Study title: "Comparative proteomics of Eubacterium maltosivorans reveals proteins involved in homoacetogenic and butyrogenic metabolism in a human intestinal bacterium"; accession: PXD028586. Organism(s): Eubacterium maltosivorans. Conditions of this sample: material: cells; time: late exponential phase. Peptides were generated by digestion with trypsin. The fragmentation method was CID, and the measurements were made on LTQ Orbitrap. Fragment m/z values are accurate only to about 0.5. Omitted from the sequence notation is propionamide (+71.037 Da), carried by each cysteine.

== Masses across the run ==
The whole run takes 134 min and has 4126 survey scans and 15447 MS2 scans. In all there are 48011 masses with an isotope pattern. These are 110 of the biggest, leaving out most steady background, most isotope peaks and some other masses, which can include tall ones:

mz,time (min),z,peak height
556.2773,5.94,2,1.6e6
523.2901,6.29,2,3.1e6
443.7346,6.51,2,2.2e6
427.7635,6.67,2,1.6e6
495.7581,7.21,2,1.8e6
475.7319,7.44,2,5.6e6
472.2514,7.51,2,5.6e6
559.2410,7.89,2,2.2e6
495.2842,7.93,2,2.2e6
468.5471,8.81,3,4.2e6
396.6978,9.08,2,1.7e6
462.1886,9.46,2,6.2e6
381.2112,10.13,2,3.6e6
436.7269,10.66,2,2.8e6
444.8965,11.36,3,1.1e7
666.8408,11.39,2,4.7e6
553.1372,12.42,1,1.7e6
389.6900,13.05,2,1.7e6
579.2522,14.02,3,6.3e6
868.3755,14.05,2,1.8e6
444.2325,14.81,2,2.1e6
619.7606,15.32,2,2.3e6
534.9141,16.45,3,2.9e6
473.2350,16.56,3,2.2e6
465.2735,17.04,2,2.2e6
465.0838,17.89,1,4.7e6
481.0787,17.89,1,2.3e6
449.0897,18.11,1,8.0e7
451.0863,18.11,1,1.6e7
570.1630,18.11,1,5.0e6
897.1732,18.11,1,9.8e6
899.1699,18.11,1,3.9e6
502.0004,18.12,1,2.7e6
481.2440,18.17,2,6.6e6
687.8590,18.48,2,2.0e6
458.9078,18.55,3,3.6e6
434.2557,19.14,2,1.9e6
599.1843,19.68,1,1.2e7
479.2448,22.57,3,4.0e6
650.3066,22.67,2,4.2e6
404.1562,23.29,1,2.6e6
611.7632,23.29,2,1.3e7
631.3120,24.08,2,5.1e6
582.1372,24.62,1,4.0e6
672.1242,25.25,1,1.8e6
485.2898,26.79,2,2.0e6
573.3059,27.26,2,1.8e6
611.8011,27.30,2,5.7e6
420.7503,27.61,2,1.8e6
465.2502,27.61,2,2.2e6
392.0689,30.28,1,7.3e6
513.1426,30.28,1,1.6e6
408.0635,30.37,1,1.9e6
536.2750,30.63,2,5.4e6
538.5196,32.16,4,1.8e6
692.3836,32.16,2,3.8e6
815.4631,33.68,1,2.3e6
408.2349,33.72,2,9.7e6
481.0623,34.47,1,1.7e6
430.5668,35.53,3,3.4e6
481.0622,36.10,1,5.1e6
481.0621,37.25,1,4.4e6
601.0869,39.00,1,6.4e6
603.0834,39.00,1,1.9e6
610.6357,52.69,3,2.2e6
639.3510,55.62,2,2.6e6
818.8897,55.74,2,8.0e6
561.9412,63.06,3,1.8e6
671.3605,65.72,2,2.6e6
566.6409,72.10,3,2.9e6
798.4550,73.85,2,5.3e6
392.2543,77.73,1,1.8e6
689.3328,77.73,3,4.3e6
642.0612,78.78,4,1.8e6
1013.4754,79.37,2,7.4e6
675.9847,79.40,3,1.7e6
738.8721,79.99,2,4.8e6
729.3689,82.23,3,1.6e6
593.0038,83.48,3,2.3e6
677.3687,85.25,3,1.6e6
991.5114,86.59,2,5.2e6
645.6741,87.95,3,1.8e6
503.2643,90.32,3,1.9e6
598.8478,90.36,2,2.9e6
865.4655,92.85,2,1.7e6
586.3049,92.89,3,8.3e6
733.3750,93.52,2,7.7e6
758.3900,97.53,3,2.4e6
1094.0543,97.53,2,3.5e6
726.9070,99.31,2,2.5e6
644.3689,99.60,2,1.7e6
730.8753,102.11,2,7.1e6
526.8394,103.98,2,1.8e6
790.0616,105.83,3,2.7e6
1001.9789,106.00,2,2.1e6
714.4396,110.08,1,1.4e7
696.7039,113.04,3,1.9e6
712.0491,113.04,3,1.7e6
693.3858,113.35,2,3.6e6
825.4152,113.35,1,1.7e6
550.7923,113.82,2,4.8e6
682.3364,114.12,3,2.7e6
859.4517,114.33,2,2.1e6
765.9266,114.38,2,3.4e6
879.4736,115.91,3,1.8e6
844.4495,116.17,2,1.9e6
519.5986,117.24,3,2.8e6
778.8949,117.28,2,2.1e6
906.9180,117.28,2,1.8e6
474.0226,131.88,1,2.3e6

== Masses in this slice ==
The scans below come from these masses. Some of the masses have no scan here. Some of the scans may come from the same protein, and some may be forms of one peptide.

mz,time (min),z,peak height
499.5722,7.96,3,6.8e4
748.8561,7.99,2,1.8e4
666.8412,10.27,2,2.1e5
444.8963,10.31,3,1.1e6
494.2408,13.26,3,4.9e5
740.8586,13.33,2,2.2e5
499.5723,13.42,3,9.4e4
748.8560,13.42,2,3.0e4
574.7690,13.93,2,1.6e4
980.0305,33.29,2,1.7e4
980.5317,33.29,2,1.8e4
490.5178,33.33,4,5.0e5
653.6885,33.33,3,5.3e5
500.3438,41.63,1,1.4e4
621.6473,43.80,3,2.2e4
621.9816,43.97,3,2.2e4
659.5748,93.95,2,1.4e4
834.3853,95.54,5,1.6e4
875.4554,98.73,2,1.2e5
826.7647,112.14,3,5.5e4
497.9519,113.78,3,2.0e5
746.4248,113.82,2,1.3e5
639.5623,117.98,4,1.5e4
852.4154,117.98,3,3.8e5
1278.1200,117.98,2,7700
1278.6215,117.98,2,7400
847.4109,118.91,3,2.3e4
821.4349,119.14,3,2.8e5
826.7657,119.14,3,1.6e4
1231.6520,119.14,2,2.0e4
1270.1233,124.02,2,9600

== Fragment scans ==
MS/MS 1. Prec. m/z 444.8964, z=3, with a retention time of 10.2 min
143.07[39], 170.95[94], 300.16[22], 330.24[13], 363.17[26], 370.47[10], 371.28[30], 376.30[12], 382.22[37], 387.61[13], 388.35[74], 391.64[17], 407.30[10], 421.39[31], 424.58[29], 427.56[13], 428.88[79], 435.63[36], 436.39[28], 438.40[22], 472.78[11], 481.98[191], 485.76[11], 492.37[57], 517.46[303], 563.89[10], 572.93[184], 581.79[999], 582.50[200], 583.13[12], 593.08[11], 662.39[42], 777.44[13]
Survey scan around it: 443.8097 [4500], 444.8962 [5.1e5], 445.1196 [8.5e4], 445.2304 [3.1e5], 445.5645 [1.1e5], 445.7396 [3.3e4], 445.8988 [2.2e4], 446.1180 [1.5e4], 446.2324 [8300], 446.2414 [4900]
Ranked matches:
- AVEAGKDGLESTR (99%)
Peak assignments: 581.79 is y(11)^2+, 517.46 is y(10)^2+, 481.98 is y(9)^2+, 572.93 is y(11)-H2O^2+, 170.95 is b(2), 388.35 is y(11)^3+, 492.37 is y(4), 662.39 is y(6), 143.07 is a(2), 371.28 is b(4), 363.17 is y(3), 300.16 is b(3), 777.44 is y(7)

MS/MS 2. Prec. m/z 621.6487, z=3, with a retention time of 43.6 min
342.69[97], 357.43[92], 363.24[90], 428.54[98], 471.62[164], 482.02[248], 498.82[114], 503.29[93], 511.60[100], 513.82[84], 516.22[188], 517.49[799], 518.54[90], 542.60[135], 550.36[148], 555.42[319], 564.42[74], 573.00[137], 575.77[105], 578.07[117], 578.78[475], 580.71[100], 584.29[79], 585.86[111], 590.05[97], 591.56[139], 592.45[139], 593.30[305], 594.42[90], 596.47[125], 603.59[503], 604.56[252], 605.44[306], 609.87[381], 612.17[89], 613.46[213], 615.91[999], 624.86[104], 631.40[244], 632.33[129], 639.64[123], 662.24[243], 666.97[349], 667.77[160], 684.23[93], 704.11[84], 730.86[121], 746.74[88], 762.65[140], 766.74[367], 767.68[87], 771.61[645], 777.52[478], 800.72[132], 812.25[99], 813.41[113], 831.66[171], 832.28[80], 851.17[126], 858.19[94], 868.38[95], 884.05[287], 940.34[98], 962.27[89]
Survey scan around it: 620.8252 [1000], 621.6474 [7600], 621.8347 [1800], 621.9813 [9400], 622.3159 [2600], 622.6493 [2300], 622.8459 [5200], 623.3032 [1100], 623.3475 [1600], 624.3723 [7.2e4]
Relative to scan 1, the neutral mass is about 530.26 Da heavier. Recurring here: that scan's y(3), y(6), y(7), y(9)^2+ and y(10)^2+.
Ranked matches:
- EAMAKAVEAGKDGLESTR (99%)
Peak assignments: 615.91 is p-H2O^3+, 517.49 is y(10)^2+, 777.52 is y(7), 578.78 is y(17)^3+, 766.74 is y(15)^2+, 666.97 is y(13)^2+, 555.42 is y(16)^3+, 605.44 is y(5), 482.02 is y(9)^2+, 631.40 is y(12)^2+, 662.24 is y(6), 363.24 is y(3), 832.28 is y(16)^2+, 584.29 is b(6)-H2O

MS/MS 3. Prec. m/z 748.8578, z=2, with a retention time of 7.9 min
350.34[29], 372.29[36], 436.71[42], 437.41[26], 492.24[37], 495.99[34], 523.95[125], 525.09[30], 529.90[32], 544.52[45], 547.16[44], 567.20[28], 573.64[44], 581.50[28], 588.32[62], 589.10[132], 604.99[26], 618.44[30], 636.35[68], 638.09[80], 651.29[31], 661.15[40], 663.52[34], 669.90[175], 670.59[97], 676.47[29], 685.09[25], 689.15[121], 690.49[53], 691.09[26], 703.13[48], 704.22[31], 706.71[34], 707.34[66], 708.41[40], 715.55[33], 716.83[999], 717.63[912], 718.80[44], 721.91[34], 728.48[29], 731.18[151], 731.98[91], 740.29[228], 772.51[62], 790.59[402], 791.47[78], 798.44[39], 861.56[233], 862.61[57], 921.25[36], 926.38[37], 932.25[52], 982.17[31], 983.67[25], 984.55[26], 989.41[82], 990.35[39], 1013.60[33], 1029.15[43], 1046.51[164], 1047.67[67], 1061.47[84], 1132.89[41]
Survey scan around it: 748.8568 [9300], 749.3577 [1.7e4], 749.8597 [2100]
Ranked matches:
- SAYEGGAAPKEAM[Oxidation]AK (99%)
Peak assignments: 790.59 is y(7), 861.56 is y(8), 669.90 is y(13)^2+, 1046.51 is y(11), 523.95 is y(11)^2+, 689.15 is b(8)-H2O, 1061.47 is b(11), 989.41 is y(10), 791.47 is y(7) 13C, 636.35 is b(7), 1047.67 is y(11) 13C, 707.34 is b(8), 862.61 is y(8) 13C, 708.41 is b(8) 13C, 990.35 is y(10) 13C

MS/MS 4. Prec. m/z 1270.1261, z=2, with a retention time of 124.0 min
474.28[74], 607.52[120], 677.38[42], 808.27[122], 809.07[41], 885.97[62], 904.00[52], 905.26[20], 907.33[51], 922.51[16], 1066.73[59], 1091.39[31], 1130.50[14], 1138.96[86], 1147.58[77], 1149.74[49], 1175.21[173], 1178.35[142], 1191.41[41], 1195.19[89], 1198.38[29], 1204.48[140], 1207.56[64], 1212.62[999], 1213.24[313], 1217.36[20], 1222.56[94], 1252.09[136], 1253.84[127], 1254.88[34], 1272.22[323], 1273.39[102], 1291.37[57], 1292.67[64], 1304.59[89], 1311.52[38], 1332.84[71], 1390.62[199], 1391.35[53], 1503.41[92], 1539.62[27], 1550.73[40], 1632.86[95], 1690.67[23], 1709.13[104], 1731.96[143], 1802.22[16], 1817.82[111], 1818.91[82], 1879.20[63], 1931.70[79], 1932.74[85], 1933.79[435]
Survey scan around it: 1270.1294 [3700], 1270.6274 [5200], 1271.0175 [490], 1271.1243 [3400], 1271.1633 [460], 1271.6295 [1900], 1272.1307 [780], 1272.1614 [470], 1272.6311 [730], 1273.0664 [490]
Ranked matches:
- AIGHLDPGAASSAEILEVFYNHMP (90%)
Peak assignments: 1212.62 is b(23)^2+, 1390.62 is b(15), 1731.96 is b(18), 1178.35 is y(22)^2+, 808.27 is y(6), 607.52 is b(6), 1817.82 is y(17)-H2O, 1632.86 is b(17), 1818.91 is y(17)-H2O 13C, 474.28 is b(5)-H2O, 907.33 is y(7), 1690.67 is y(15)-NH3, 1130.50 is b(13)-H2O

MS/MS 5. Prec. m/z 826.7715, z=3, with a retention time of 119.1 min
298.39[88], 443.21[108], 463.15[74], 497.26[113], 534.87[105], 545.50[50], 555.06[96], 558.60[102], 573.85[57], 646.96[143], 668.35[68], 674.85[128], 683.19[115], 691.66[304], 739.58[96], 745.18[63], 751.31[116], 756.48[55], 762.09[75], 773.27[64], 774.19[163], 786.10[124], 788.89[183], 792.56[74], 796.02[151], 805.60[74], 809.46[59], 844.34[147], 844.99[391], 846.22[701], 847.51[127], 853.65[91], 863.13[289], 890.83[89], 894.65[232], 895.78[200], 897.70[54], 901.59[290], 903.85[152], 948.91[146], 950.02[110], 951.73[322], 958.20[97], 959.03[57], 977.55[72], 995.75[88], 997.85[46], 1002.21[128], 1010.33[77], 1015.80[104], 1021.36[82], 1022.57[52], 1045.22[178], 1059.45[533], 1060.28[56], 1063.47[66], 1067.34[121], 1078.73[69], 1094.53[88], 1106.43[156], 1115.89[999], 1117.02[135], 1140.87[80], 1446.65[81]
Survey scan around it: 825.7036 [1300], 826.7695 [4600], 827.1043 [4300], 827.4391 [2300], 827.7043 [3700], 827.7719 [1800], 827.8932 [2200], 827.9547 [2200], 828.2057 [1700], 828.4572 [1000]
Ranked matches:
- TM[Oxidation]LDTLVPAVETLKSAYEGGAAPK (99%)
Peak assignments: 1115.89 is y(22)^2+, 1059.45 is y(21)^2+, 844.99 is y(17)^2+, 691.66 is b(13)-H2O^2+ or b(6), 894.65 is y(18)^2+, 844.34 is b(16)^2+, 646.96 is y(13)^2+, 443.21 is y(5), 792.56 is y(8), 1078.73 is y(11), 668.35 is y(20)^3+

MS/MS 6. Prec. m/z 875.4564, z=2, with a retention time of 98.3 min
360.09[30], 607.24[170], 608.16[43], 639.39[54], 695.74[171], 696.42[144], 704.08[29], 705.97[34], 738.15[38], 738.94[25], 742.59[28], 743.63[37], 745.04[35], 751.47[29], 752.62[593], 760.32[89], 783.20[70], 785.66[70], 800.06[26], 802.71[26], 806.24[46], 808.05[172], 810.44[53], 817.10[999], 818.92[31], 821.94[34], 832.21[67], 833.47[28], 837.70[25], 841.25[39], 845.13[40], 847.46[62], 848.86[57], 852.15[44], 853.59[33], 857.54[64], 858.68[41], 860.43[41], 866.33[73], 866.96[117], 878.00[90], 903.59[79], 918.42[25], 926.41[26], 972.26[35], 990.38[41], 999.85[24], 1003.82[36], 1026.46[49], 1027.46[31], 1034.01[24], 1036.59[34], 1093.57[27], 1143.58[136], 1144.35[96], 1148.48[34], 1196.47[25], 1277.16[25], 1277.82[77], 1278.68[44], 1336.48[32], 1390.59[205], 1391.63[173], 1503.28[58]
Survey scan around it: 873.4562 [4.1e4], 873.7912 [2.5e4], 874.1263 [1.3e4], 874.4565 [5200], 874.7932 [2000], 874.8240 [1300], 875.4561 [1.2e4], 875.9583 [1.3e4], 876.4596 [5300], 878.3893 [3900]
Ranked matches:
- AIGHLDPGAASSAEILEV (99%)
Peak assignments: 817.10 is b(17)^2+, 752.62 is b(16)^2+, 1390.59 is b(15), 1391.63 is b(15) 13C, 808.05 is b(17)-H2O^2+, 695.74 is b(15)^2+, 607.24 is b(6), 1143.58 is y(12), 760.32 is y(7), 903.59 is b(10), 847.46 is y(8), 608.16 is b(6) 13C, 990.38 is b(11), 1148.48 is b(13), 360.09 is y(3), 918.42 is y(9)

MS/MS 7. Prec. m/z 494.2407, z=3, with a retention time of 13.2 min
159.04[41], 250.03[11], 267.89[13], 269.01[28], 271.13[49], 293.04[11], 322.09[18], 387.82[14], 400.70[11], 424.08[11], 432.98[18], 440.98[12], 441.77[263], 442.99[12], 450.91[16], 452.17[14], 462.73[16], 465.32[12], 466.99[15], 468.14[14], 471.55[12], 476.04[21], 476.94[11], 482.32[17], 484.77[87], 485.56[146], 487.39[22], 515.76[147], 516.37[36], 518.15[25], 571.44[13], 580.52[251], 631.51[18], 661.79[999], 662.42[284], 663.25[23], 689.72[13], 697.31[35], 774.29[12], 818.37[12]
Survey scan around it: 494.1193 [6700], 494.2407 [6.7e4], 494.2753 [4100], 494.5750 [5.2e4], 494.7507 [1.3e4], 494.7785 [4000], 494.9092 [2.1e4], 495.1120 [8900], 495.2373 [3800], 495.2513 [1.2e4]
Ranked matches:
- SAYEGGAAPKEAMAK (99%)
Peak assignments: 661.79 is y(13)^2+, 441.77 is y(13)^3+, 580.52 is y(12)^2+, 515.76 is y(11)^2+, 159.04 is b(2), 697.31 is y(14)^2+, 487.39 is y(10)^2+

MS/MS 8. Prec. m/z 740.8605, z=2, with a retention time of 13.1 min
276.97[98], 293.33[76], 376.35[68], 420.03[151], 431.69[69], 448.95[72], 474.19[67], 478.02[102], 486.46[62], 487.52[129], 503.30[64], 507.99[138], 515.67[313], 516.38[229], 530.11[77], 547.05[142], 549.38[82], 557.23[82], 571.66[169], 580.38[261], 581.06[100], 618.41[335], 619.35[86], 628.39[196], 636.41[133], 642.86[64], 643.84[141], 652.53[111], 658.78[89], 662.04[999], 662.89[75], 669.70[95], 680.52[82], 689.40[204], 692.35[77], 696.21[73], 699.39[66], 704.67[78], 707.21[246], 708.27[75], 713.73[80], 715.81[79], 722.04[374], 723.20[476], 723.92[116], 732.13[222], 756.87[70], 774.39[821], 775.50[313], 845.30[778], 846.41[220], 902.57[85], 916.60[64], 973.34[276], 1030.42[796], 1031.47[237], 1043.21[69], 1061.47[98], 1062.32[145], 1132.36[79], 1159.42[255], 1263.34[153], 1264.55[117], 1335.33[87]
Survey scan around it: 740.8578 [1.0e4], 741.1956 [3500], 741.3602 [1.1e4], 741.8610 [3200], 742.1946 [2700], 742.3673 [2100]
The same neutral mass as scan 7, at another charge and at about the same time. Recurring here: scan 7's y(11)^2+, y(12)^2+ and y(13)^2+.
Ranked matches:
- SAYEGGAAPKEAMAK (99%)
Peak assignments: 662.04 is y(13)^2+, 774.39 is y(7), 1030.42 is y(11), 845.30 is y(8), 515.67 is y(11)^2+, 775.50 is y(7) 13C, 973.34 is y(10), 580.38 is y(12)^2+, 1159.42 is y(12), 707.21 is b(8), 1031.47 is y(11) 13C, 846.41 is y(8) 13C, 1263.34 is b(13), 420.03 is y(4), 547.05 is b(6)-H2O, 507.99 is b(5), 1061.47 is b(11), 1132.36 is b(12), 708.27 is b(8) 13C, 1043.21 is b(11)-H2O

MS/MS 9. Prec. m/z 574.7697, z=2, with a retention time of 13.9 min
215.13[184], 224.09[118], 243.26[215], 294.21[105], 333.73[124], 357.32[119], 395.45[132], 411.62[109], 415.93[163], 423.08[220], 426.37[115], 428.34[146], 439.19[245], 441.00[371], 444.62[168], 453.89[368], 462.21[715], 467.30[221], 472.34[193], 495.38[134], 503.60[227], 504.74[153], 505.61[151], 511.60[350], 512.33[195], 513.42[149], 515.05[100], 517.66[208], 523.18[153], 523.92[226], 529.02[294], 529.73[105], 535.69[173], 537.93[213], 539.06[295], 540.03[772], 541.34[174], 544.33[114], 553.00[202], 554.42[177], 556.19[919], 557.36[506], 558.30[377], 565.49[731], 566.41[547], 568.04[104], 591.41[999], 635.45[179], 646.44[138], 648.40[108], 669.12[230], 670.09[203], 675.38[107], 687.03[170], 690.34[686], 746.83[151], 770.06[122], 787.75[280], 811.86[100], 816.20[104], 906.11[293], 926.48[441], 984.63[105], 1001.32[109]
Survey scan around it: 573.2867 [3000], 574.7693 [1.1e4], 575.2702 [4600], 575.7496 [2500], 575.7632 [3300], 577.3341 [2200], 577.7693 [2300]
Ranked matches:
- EISEVEKEGE (99%)
Peak assignments: 591.41 is y(5), 565.49 is p-H2O^2+, 462.21 is y(4), 690.34 is y(6), 926.48 is b(8)-H2O, 453.89 is y(8)^2+, 243.26 is b(2), 215.13 is a(2)

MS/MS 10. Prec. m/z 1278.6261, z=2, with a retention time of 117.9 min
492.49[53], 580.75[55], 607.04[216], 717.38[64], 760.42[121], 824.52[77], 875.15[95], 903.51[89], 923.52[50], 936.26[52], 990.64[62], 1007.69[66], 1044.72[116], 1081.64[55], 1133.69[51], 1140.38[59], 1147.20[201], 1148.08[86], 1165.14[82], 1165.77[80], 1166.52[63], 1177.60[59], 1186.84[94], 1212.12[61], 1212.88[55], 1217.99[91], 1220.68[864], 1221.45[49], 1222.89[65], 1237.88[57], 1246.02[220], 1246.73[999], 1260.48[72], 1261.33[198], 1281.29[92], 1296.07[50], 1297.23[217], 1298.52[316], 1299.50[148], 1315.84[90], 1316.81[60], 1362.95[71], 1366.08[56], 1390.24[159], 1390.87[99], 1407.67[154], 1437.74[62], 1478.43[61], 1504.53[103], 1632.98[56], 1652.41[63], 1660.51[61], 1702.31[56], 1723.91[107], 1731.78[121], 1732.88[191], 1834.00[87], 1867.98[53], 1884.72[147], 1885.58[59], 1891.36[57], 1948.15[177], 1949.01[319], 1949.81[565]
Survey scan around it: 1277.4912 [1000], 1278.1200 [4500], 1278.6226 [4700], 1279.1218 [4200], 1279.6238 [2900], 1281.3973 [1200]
Ranked matches:
- AIGHLDPGAASSAEILEVFYNHM[Oxidation]P isolated at M+1 (99%)
Peak assignments: 1220.68 is b(23)^2+, 1949.01 is y(18), 607.04 is b(6), 1147.20 is b(22)^2+, 1407.67 is y(11), 1731.78 is b(18), 1723.91 is y(15), 1390.87 is b(15), 903.51 is b(10), 1834.00 is y(17)-H2O, 1165.77 is y(9), 824.52 is y(6), 990.64 is b(11), 1632.98 is b(17), 492.49 is b(5), 923.52 is y(7)

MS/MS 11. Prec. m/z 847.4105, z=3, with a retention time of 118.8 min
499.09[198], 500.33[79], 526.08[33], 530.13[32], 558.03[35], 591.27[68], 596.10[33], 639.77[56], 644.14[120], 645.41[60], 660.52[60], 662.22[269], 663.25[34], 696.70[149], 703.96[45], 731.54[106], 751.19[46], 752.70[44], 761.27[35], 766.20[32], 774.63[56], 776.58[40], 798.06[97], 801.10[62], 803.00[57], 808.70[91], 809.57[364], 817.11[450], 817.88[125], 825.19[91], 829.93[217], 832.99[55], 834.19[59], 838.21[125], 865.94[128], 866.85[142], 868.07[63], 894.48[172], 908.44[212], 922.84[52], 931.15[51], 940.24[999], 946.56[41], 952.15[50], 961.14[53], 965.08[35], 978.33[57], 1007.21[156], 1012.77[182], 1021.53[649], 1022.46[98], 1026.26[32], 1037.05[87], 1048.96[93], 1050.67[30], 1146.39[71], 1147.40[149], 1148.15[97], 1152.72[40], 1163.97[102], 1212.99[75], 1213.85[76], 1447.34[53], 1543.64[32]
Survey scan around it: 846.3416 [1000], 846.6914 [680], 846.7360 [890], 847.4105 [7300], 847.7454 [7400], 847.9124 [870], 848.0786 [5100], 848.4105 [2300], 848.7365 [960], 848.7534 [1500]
Ranked matches:
- AIGHLDPGAASSAEILEVFYN[Deamidated]HMP (80%)
- none of these (20%)
Peak assignments: 940.24 is b(19)^2+, 1021.53 is b(20)^2+, 817.11 is b(17)^2+, 662.22 is y(5), 908.44 is y(7), 499.09 is y(4), 1012.77 is b(20)-H2O^2+, 696.70 is y(11)^2+, 1147.40 is b(22)^2+, 866.85 is b(18)^2+, 644.14 is y(5)-H2O, 1212.99 is b(23)^2+, 761.27 is b(8), 663.25 is y(5) 13C

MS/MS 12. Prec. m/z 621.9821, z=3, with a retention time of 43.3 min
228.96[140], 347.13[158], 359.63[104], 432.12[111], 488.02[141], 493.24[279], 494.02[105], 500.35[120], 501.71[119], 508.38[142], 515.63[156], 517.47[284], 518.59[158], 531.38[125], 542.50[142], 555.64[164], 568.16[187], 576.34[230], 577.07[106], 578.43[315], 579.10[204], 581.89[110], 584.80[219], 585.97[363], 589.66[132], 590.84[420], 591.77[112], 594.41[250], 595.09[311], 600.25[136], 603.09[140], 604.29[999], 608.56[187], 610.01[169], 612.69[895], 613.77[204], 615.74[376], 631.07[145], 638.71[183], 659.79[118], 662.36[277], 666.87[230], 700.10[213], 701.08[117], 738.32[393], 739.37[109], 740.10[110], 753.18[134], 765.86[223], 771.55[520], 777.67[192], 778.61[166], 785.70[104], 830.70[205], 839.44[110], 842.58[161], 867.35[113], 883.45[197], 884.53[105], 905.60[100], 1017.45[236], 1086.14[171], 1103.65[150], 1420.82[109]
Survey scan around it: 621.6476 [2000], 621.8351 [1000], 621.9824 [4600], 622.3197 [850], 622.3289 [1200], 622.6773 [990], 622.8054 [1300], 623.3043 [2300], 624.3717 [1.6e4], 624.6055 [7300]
Ranked matches:
- EAMAKAVEAGKDGLESTR isolated at M+1 (80%)
- none of these (20%)
Peak assignments: 615.74 is p-H2O^3+, 517.47 is y(10)^2+, 662.36 is y(6), 830.70 is b(8), 579.10 is y(17)^3+, 777.67 is y(7), 488.02 is y(14)^3+, 531.38 is b(5), 581.89 is y(11)^2+, 785.70 is b(16)-H2O^2+, 905.60 is y(8)

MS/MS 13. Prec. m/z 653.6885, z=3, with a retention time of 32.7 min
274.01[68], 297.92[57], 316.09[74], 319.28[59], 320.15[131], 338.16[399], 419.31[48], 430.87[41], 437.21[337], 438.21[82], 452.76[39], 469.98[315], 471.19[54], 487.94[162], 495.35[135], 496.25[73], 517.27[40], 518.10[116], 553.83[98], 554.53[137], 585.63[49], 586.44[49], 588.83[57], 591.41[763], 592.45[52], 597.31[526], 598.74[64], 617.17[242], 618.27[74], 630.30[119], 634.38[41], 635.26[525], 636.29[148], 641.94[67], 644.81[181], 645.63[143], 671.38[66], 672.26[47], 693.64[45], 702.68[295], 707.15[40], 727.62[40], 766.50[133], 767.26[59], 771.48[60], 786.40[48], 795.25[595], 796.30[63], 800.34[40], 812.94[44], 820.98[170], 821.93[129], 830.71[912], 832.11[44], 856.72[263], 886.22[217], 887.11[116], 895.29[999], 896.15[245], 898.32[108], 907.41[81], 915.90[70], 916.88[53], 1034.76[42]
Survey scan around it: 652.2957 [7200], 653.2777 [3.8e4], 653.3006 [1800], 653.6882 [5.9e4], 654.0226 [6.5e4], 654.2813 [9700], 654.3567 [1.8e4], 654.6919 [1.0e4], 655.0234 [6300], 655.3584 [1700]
Against scan 1, the neutral mass is about 626.38 Da heavier. Moved by the same mass, divided by the ion's charge: scan 1's y(9)^2+ to 795.25 (y(15)^2+ here), y(10)^2+ to 830.71 (y(16)^2+ here), y(11)^2+ to 895.29 (y(17)^2+ here), y(11)^3+ to 597.31 (y(17)^3+ here).
Ranked matches:
- AVEAGKDGLESTRNIVATK (99%)
Peak assignments: 895.29 is y(17)^2+, 830.71 is y(16)^2+, 795.25 is y(15)^2+, 597.31 is y(17)^3+, 702.68 is y(13)^2+, 856.72 is b(17)^2+, 644.81 is y(12)^2+, 820.98 is b(16)^2+, 495.35 is y(9)^2+, 766.50 is y(14)^2+, 630.30 is y(18)^3+, 898.32 is b(18)-H2O^2+ or b(18)-NH3^2+, 907.41 is b(18)^2+, 671.38 is b(7), 771.48 is b(15)^2+, 319.28 is y(3)

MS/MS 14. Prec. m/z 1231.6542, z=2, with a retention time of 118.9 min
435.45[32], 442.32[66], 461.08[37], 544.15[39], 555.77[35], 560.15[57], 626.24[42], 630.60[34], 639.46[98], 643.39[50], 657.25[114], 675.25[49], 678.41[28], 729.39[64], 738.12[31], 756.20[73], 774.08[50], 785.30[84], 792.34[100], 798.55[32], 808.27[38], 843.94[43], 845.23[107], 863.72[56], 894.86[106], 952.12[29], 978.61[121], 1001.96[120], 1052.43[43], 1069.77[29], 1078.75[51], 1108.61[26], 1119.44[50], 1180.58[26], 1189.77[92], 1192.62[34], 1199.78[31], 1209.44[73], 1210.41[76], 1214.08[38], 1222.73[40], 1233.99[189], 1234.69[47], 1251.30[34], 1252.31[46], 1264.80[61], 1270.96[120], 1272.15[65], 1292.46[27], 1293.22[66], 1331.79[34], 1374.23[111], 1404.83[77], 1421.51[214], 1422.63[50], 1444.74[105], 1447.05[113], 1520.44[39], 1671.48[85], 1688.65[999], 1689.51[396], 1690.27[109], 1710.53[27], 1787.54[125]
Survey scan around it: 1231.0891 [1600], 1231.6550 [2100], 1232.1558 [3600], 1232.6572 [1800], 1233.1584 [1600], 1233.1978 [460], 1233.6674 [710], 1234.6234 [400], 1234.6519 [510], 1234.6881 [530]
Ranked matches:
- TMLDTLVPAVETLKSAYEGGAAPK (90%)
Peak assignments: 1688.65 is y(17), 1689.51 is y(17) 13C, 1421.51 is y(14), 1787.54 is y(18), 657.25 is b(6)-H2O, 845.23 is y(9)-H2O or y(17)^2+, 894.86 is y(18)^2+, 792.34 is y(8), 756.20 is b(7)-H2O, 1422.63 is y(14) 13C, 675.25 is b(6), 544.15 is b(5)-H2O, 461.08 is b(4), 1292.46 is y(13)

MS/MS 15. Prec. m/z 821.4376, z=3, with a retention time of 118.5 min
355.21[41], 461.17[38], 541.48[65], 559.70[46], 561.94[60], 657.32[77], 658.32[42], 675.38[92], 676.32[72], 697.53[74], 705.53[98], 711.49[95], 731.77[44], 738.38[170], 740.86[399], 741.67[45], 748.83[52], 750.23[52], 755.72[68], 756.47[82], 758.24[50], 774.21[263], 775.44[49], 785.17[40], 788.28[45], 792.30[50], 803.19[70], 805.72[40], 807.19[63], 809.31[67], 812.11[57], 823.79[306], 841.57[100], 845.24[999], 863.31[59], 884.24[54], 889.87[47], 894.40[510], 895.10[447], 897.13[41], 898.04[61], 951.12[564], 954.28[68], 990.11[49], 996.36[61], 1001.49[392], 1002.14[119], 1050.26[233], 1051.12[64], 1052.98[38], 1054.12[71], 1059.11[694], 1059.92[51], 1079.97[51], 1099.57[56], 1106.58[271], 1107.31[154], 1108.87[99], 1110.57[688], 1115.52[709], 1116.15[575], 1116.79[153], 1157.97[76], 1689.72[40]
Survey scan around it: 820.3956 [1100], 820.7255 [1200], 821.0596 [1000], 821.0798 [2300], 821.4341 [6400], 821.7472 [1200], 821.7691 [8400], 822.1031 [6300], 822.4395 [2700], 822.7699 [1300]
The same neutral mass as scan 14, in a different charge state and at about the same time. The peaks in common include that scan's b(4), b(6), y(8) and y(18)^2+.
Ranked matches:
- TMLDTLVPAVETLKSAYEGGAAPK (90%)
Peak assignments: 845.24 is y(17)^2+, 1115.52 is y(22)^2+, 1059.11 is y(21)^2+, 951.12 is y(19)^2+, 894.40 is y(18)^2+, 1001.49 is y(20)^2+, 1106.58 is y(22)-H2O^2+, 774.21 is b(7), 1050.26 is y(21)-H2O^2+, 711.49 is y(14)^2+, 675.38 is b(6), 756.47 is b(7)-H2O, 657.32 is b(6)-H2O, 863.31 is y(9), 792.30 is y(8), 658.32 is b(6)-H2O 13C, 461.17 is b(4)

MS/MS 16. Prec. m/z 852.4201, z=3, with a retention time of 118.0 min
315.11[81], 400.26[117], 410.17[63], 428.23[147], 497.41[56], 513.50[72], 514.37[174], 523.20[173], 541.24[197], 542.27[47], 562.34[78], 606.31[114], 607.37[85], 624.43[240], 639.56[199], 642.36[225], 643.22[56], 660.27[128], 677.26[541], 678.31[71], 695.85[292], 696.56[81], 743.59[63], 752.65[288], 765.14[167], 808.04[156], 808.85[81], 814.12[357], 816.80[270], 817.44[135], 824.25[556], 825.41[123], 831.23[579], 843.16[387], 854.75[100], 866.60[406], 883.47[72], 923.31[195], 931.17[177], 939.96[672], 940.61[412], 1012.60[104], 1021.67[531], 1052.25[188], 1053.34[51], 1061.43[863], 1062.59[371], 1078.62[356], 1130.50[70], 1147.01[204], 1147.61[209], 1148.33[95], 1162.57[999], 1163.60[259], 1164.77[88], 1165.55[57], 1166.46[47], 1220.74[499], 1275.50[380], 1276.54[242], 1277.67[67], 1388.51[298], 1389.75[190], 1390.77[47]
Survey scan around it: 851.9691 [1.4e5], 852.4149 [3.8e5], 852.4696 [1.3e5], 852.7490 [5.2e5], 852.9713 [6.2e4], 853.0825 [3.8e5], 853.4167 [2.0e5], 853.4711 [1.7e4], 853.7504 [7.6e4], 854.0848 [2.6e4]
Relative to scan 4, the neutral mass is about 16.00 Da heavier. Moved by the same mass, divided by the ion's charge: that scan's b(23)^2+ to 1220.74, y(6) to 824.25, y(7) to 923.31.
Ranked matches:
- AIGHLDPGAASSAEILEVFYNHM[Oxidation]P (99%)
Peak assignments: 939.96 is b(19)^2+, 824.25 is y(6), 677.26 is y(5), 1021.67 is b(20)^2+, 1220.74 is b(23)^2+, 866.60 is b(18)^2+, 814.12 is b(23)^3+, 1078.62 is b(21)^2+, 695.85 is b(15)^2+, 752.65 is b(16)^2+, 816.80 is b(17)^2+, 1147.01 is b(22)^2+, 639.56 is b(14)^2+, 923.31 is y(7), 1052.25 is y(8), 931.17 is b(19)-H2O^2+, 514.37 is y(4), 765.14 is b(22)^3+, 808.04 is b(17)-H2O^2+, 660.27 is y(5)-NH3, 825.41 is y(6) 13C, 400.26 is y(3), 1012.60 is b(20)-H2O^2+, 678.31 is y(5) 13C, 1130.50 is b(13)-H2O, 1053.34 is y(8) 13C

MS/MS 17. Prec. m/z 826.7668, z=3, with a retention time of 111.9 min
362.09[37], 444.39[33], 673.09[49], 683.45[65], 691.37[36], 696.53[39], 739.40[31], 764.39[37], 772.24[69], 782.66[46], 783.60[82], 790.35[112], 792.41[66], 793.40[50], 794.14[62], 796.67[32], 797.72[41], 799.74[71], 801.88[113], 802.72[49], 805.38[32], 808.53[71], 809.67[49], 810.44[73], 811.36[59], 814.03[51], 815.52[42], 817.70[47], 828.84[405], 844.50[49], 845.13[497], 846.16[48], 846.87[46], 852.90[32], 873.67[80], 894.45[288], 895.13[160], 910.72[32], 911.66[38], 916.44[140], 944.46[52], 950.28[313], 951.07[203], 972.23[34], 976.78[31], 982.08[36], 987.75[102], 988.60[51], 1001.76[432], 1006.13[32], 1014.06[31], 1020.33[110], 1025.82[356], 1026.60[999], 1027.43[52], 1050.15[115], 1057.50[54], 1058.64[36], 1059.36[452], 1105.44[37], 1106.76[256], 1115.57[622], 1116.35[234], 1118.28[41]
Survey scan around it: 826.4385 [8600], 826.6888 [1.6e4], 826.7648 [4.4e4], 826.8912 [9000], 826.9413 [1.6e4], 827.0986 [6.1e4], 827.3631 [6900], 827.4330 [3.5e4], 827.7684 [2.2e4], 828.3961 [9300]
The same precursor as scan 5, but 7 min earlier. Recurring here: scan 5's y(8), y(17)^2+, y(18)^2+, y(21)^2+ and y(22)^2+.
Ranked matches:
- TM[Oxidation]LDTLVPAVETLKSAYEGGAAPK (99%)
Peak assignments: 1115.57 is y(22)^2+, 845.13 is y(17)^2+, 1059.36 is y(21)^2+, 1001.76 is y(20)^2+, 950.28 is y(10), 894.45 is y(18)^2+, 1106.76 is y(22)-H2O^2+, 916.44 is b(17)-H2O^2+, 1050.15 is y(21)-H2O^2+, 790.35 is b(7), 808.53 is b(15)^2+, 792.41 is y(8), 1057.50 is b(10), 362.09 is b(3), 691.37 is b(6), 1058.64 is b(10) 13C, 796.67 is y(16)^2+

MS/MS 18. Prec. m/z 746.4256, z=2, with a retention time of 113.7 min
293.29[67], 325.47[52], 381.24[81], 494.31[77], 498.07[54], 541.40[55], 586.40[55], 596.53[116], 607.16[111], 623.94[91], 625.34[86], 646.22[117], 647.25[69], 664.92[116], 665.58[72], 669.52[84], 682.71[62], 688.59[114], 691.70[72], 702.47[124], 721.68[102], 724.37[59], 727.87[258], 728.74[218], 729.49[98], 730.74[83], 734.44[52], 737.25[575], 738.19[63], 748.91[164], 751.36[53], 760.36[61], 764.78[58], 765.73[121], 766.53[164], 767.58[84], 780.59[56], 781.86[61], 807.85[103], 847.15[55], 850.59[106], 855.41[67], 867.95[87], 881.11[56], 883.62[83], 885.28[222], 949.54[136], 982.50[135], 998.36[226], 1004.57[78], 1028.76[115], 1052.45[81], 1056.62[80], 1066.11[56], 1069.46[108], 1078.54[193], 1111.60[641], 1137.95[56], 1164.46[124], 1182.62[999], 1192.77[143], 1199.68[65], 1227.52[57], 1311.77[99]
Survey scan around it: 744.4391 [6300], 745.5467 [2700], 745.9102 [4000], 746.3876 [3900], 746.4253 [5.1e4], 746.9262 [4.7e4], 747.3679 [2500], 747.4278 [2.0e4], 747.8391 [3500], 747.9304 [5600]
Ranked matches:
- LSVNEVKDILAKY (99%)
Peak assignments: 1182.62 is b(11), 1111.60 is b(10), 737.25 is p-H2O^2+, 998.36 is b(9), 885.28 is b(8), 1078.54 is y(9), 1192.77 is y(10), 949.54 is y(8), 646.22 is y(11)^2+, 607.16 is y(5), 850.59 is y(7), 625.34 is b(6)-NH3, 381.24 is y(3), 494.31 is y(4)

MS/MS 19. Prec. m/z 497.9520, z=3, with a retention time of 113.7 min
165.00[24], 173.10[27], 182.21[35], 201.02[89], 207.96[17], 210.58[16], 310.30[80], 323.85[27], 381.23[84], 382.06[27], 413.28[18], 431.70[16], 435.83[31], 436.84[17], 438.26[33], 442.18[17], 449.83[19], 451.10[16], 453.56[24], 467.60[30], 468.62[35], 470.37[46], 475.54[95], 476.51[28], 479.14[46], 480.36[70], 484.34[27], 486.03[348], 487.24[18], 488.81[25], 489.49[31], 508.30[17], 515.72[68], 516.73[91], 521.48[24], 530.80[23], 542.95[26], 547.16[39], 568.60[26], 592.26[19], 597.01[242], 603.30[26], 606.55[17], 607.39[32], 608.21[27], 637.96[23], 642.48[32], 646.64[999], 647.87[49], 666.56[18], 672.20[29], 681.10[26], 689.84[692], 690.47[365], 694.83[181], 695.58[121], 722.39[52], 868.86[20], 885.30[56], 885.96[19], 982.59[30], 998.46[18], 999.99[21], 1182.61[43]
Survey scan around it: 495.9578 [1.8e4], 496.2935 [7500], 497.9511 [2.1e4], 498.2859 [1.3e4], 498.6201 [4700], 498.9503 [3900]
The same neutral mass as scan 18, at another charge and at about the same time. Recurring here: that scan's b(8), b(9), b(11), y(3), y(5) and y(11)^2+.
Ranked matches:
- LSVNEVKDILAKY (99%)
Peak assignments: 646.64 is y(11)^2+, 689.84 is y(12)^2+, 597.01 is y(10)^2+, 475.54 is y(8)^2+, 201.02 is b(2), 381.23 is y(3), 310.30 is y(2), 885.30 is b(8), 722.39 is y(6), 1182.61 is b(11), 182.21 is y(1), 642.48 is b(6), 607.39 is y(5), 382.06 is y(3) 13C, 173.10 is a(2), 998.46 is b(9)

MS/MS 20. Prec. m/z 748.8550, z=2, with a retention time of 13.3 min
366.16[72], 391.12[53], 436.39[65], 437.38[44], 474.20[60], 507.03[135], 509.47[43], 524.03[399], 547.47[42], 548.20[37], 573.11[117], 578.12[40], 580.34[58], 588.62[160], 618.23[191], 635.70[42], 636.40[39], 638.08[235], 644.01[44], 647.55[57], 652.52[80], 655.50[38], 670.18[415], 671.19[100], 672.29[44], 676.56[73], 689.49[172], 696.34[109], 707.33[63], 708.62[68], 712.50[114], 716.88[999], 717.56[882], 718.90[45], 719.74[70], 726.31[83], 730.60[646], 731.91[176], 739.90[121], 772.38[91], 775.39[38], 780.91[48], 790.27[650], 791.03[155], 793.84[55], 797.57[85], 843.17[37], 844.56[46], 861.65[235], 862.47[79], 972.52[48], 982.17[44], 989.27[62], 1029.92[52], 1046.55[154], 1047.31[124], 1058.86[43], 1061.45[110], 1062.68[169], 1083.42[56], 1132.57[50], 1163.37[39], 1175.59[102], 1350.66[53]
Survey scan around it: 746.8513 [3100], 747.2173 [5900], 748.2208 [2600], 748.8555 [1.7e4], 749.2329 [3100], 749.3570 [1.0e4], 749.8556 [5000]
Same precursor as scan 3, but 5 min later. Shared peaks include that scan's b(7), b(8), b(11), y(7), y(8), y(11), y(11)^2+ and y(13)^2+.
Ranked matches:
- SAYEGGAAPKEAM[Oxidation]AK (99%)
Peak assignments: 790.27 is y(7), 670.18 is y(13)^2+, 524.03 is y(11)^2+, 861.65 is y(8), 618.23 is b(7)-H2O, 689.49 is b(8)-H2O, 588.62 is y(12)^2+, 1046.55 is y(11), 739.90 is p-H2O^2+, 1061.45 is b(11), 696.34 is y(14)-H2O^2+, 1175.59 is y(12), 772.38 is y(7)-H2O, 862.47 is y(8) 13C, 436.39 is y(4), 707.33 is b(8), 1350.66 is b(14), 1132.57 is b(12), 972.52 is y(10)-NH3, 844.56 is y(8)-NH3, 636.40 is b(7)

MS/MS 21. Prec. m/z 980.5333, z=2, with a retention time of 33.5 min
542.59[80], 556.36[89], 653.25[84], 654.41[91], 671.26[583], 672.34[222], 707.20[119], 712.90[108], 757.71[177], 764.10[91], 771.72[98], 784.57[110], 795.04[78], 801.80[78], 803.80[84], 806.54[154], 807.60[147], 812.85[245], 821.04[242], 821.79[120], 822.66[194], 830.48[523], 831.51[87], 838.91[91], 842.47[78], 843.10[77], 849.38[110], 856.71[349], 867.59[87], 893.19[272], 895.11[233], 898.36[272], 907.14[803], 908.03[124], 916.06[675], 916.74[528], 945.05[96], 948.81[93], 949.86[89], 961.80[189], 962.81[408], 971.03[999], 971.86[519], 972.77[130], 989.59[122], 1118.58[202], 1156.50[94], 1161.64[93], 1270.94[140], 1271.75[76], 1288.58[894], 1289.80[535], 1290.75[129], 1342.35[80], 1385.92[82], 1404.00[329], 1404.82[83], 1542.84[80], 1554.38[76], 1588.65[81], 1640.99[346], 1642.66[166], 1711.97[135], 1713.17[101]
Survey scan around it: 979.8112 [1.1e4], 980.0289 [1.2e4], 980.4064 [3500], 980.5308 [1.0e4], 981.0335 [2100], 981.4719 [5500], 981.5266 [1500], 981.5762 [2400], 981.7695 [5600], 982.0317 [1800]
Ranked matches:
- AVEAGKDGLESTRNIVATK isolated at M+1 (99%)
Peak assignments: 971.03 is p-H2O^2+, 1288.58 is y(12), 907.14 is b(18)^2+, 671.26 is b(7), 830.48 is y(16)^2+, 856.71 is b(17)^2+, 1640.99 is b(16), 1404.00 is y(13), 821.04 is b(16)^2+, 895.11 is y(17)^2+, 672.34 is b(7) 13C, 1118.58 is y(10), 1711.97 is b(17), 989.59 is y(9), 1713.17 is b(17) 13C, 654.41 is b(7)-NH3, 556.36 is b(6), 653.25 is b(7)-H2O, 1404.82 is y(13) 13C, 1588.65 is y(15), 795.04 is y(15)^2+

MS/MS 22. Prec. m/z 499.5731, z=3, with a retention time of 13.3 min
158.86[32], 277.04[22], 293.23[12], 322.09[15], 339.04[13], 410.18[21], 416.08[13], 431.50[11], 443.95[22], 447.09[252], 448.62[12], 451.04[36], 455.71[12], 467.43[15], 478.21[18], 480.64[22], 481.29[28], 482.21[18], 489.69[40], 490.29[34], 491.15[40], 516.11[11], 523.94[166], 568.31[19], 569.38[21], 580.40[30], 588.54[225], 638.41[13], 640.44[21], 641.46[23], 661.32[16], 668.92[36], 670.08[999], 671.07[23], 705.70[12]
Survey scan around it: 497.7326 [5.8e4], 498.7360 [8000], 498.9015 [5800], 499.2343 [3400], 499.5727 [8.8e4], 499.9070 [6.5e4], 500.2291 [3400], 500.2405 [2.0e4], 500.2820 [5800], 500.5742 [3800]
The same neutral mass as scan 20, at another charge and at about the same time. Recurring here: scan 20's y(11)^2+, y(12)^2+ and y(13)^2+.
Ranked matches:
- SAYEGGAAPKEAM[Oxidation]AK (90%)
Peak assignments: 670.08 is y(13)^2+, 447.09 is y(13)^3+, 588.54 is y(12)^2+, 523.94 is y(11)^2+, 451.04 is b(4), 490.29 is b(5)-H2O, 640.44 is b(13)^2+

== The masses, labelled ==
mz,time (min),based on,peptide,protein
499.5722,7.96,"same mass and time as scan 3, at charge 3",SAYEGGAAPKEAM[Oxidation]AK,dhaL
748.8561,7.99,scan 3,SAYEGGAAPKEAM[Oxidation]AK,dhaL
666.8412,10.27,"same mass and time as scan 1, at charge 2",AVEAGKDGLESTR,dhaL
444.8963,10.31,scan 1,AVEAGKDGLESTR,dhaL
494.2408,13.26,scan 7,SAYEGGAAPKEAMAK,dhaL
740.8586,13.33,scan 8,SAYEGGAAPKEAMAK,dhaL
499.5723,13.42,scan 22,SAYEGGAAPKEAM[Oxidation]AK,dhaL
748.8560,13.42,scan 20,SAYEGGAAPKEAM[Oxidation]AK,dhaL
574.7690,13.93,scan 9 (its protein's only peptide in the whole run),EISEVEKEGE,XRE family transcriptional regulator (A0A4P9C6L6) (rests on one peptide)
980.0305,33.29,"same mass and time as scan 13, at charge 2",AVEAGKDGLESTRNIVATK,dhaL
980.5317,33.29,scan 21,AVEAGKDGLESTRNIVATK isolated at M+1,dhaL
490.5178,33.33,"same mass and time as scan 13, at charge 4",AVEAGKDGLESTRNIVATK,dhaL
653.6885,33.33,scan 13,AVEAGKDGLESTRNIVATK,dhaL
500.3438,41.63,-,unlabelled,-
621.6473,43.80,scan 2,EAMAKAVEAGKDGLESTR,dhaL
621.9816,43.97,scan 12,EAMAKAVEAGKDGLESTR isolated at M+1 (uncertain),"dhaL, if the peptide is right"
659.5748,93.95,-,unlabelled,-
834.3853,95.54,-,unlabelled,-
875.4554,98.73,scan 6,AIGHLDPGAASSAEILEV,dhaL
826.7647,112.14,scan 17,TM[Oxidation]LDTLVPAVETLKSAYEGGAAPK,dhaL
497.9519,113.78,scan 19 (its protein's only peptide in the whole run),LSVNEVKDILAKY,NADH-quinone oxidoreductase subunit NuoE (A0A4P9CE48) (rests on one peptide)
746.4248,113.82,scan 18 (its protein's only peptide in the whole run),LSVNEVKDILAKY,NADH-quinone oxidoreductase subunit NuoE (A0A4P9CE48) (rests on one peptide)
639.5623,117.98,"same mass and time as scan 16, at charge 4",AIGHLDPGAASSAEILEVFYNHM[Oxidation]P,dhaL
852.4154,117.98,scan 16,AIGHLDPGAASSAEILEVFYNHM[Oxidation]P,dhaL
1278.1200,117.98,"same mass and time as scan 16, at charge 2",AIGHLDPGAASSAEILEVFYNHM[Oxidation]P,dhaL
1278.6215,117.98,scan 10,AIGHLDPGAASSAEILEVFYNHM[Oxidation]P isolated at M+1,dhaL
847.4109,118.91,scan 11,AIGHLDPGAASSAEILEVFYN[Deamidated]HMP (uncertain),"dhaL, if the peptide is right"
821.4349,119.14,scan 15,TMLDTLVPAVETLKSAYEGGAAPK,dhaL
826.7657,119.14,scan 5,TM[Oxidation]LDTLVPAVETLKSAYEGGAAPK,dhaL
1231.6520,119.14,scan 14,TMLDTLVPAVETLKSAYEGGAAPK,dhaL
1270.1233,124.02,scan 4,AIGHLDPGAASSAEILEVFYNHMP,dhaL

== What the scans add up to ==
- Scans 1, 2, 3, 4, 5, 6, 7, 8, 10, 13, 14, 15, 16, 17, 20, 21 and 22: 7 peptides of phosphoenolpyruvate--glycerone phosphotransferase (dhaL, A0A4V1GM94). These scans cover residues 135-182 and 192-215 of its 215 residues. Scans 11 and 12 may belong here too.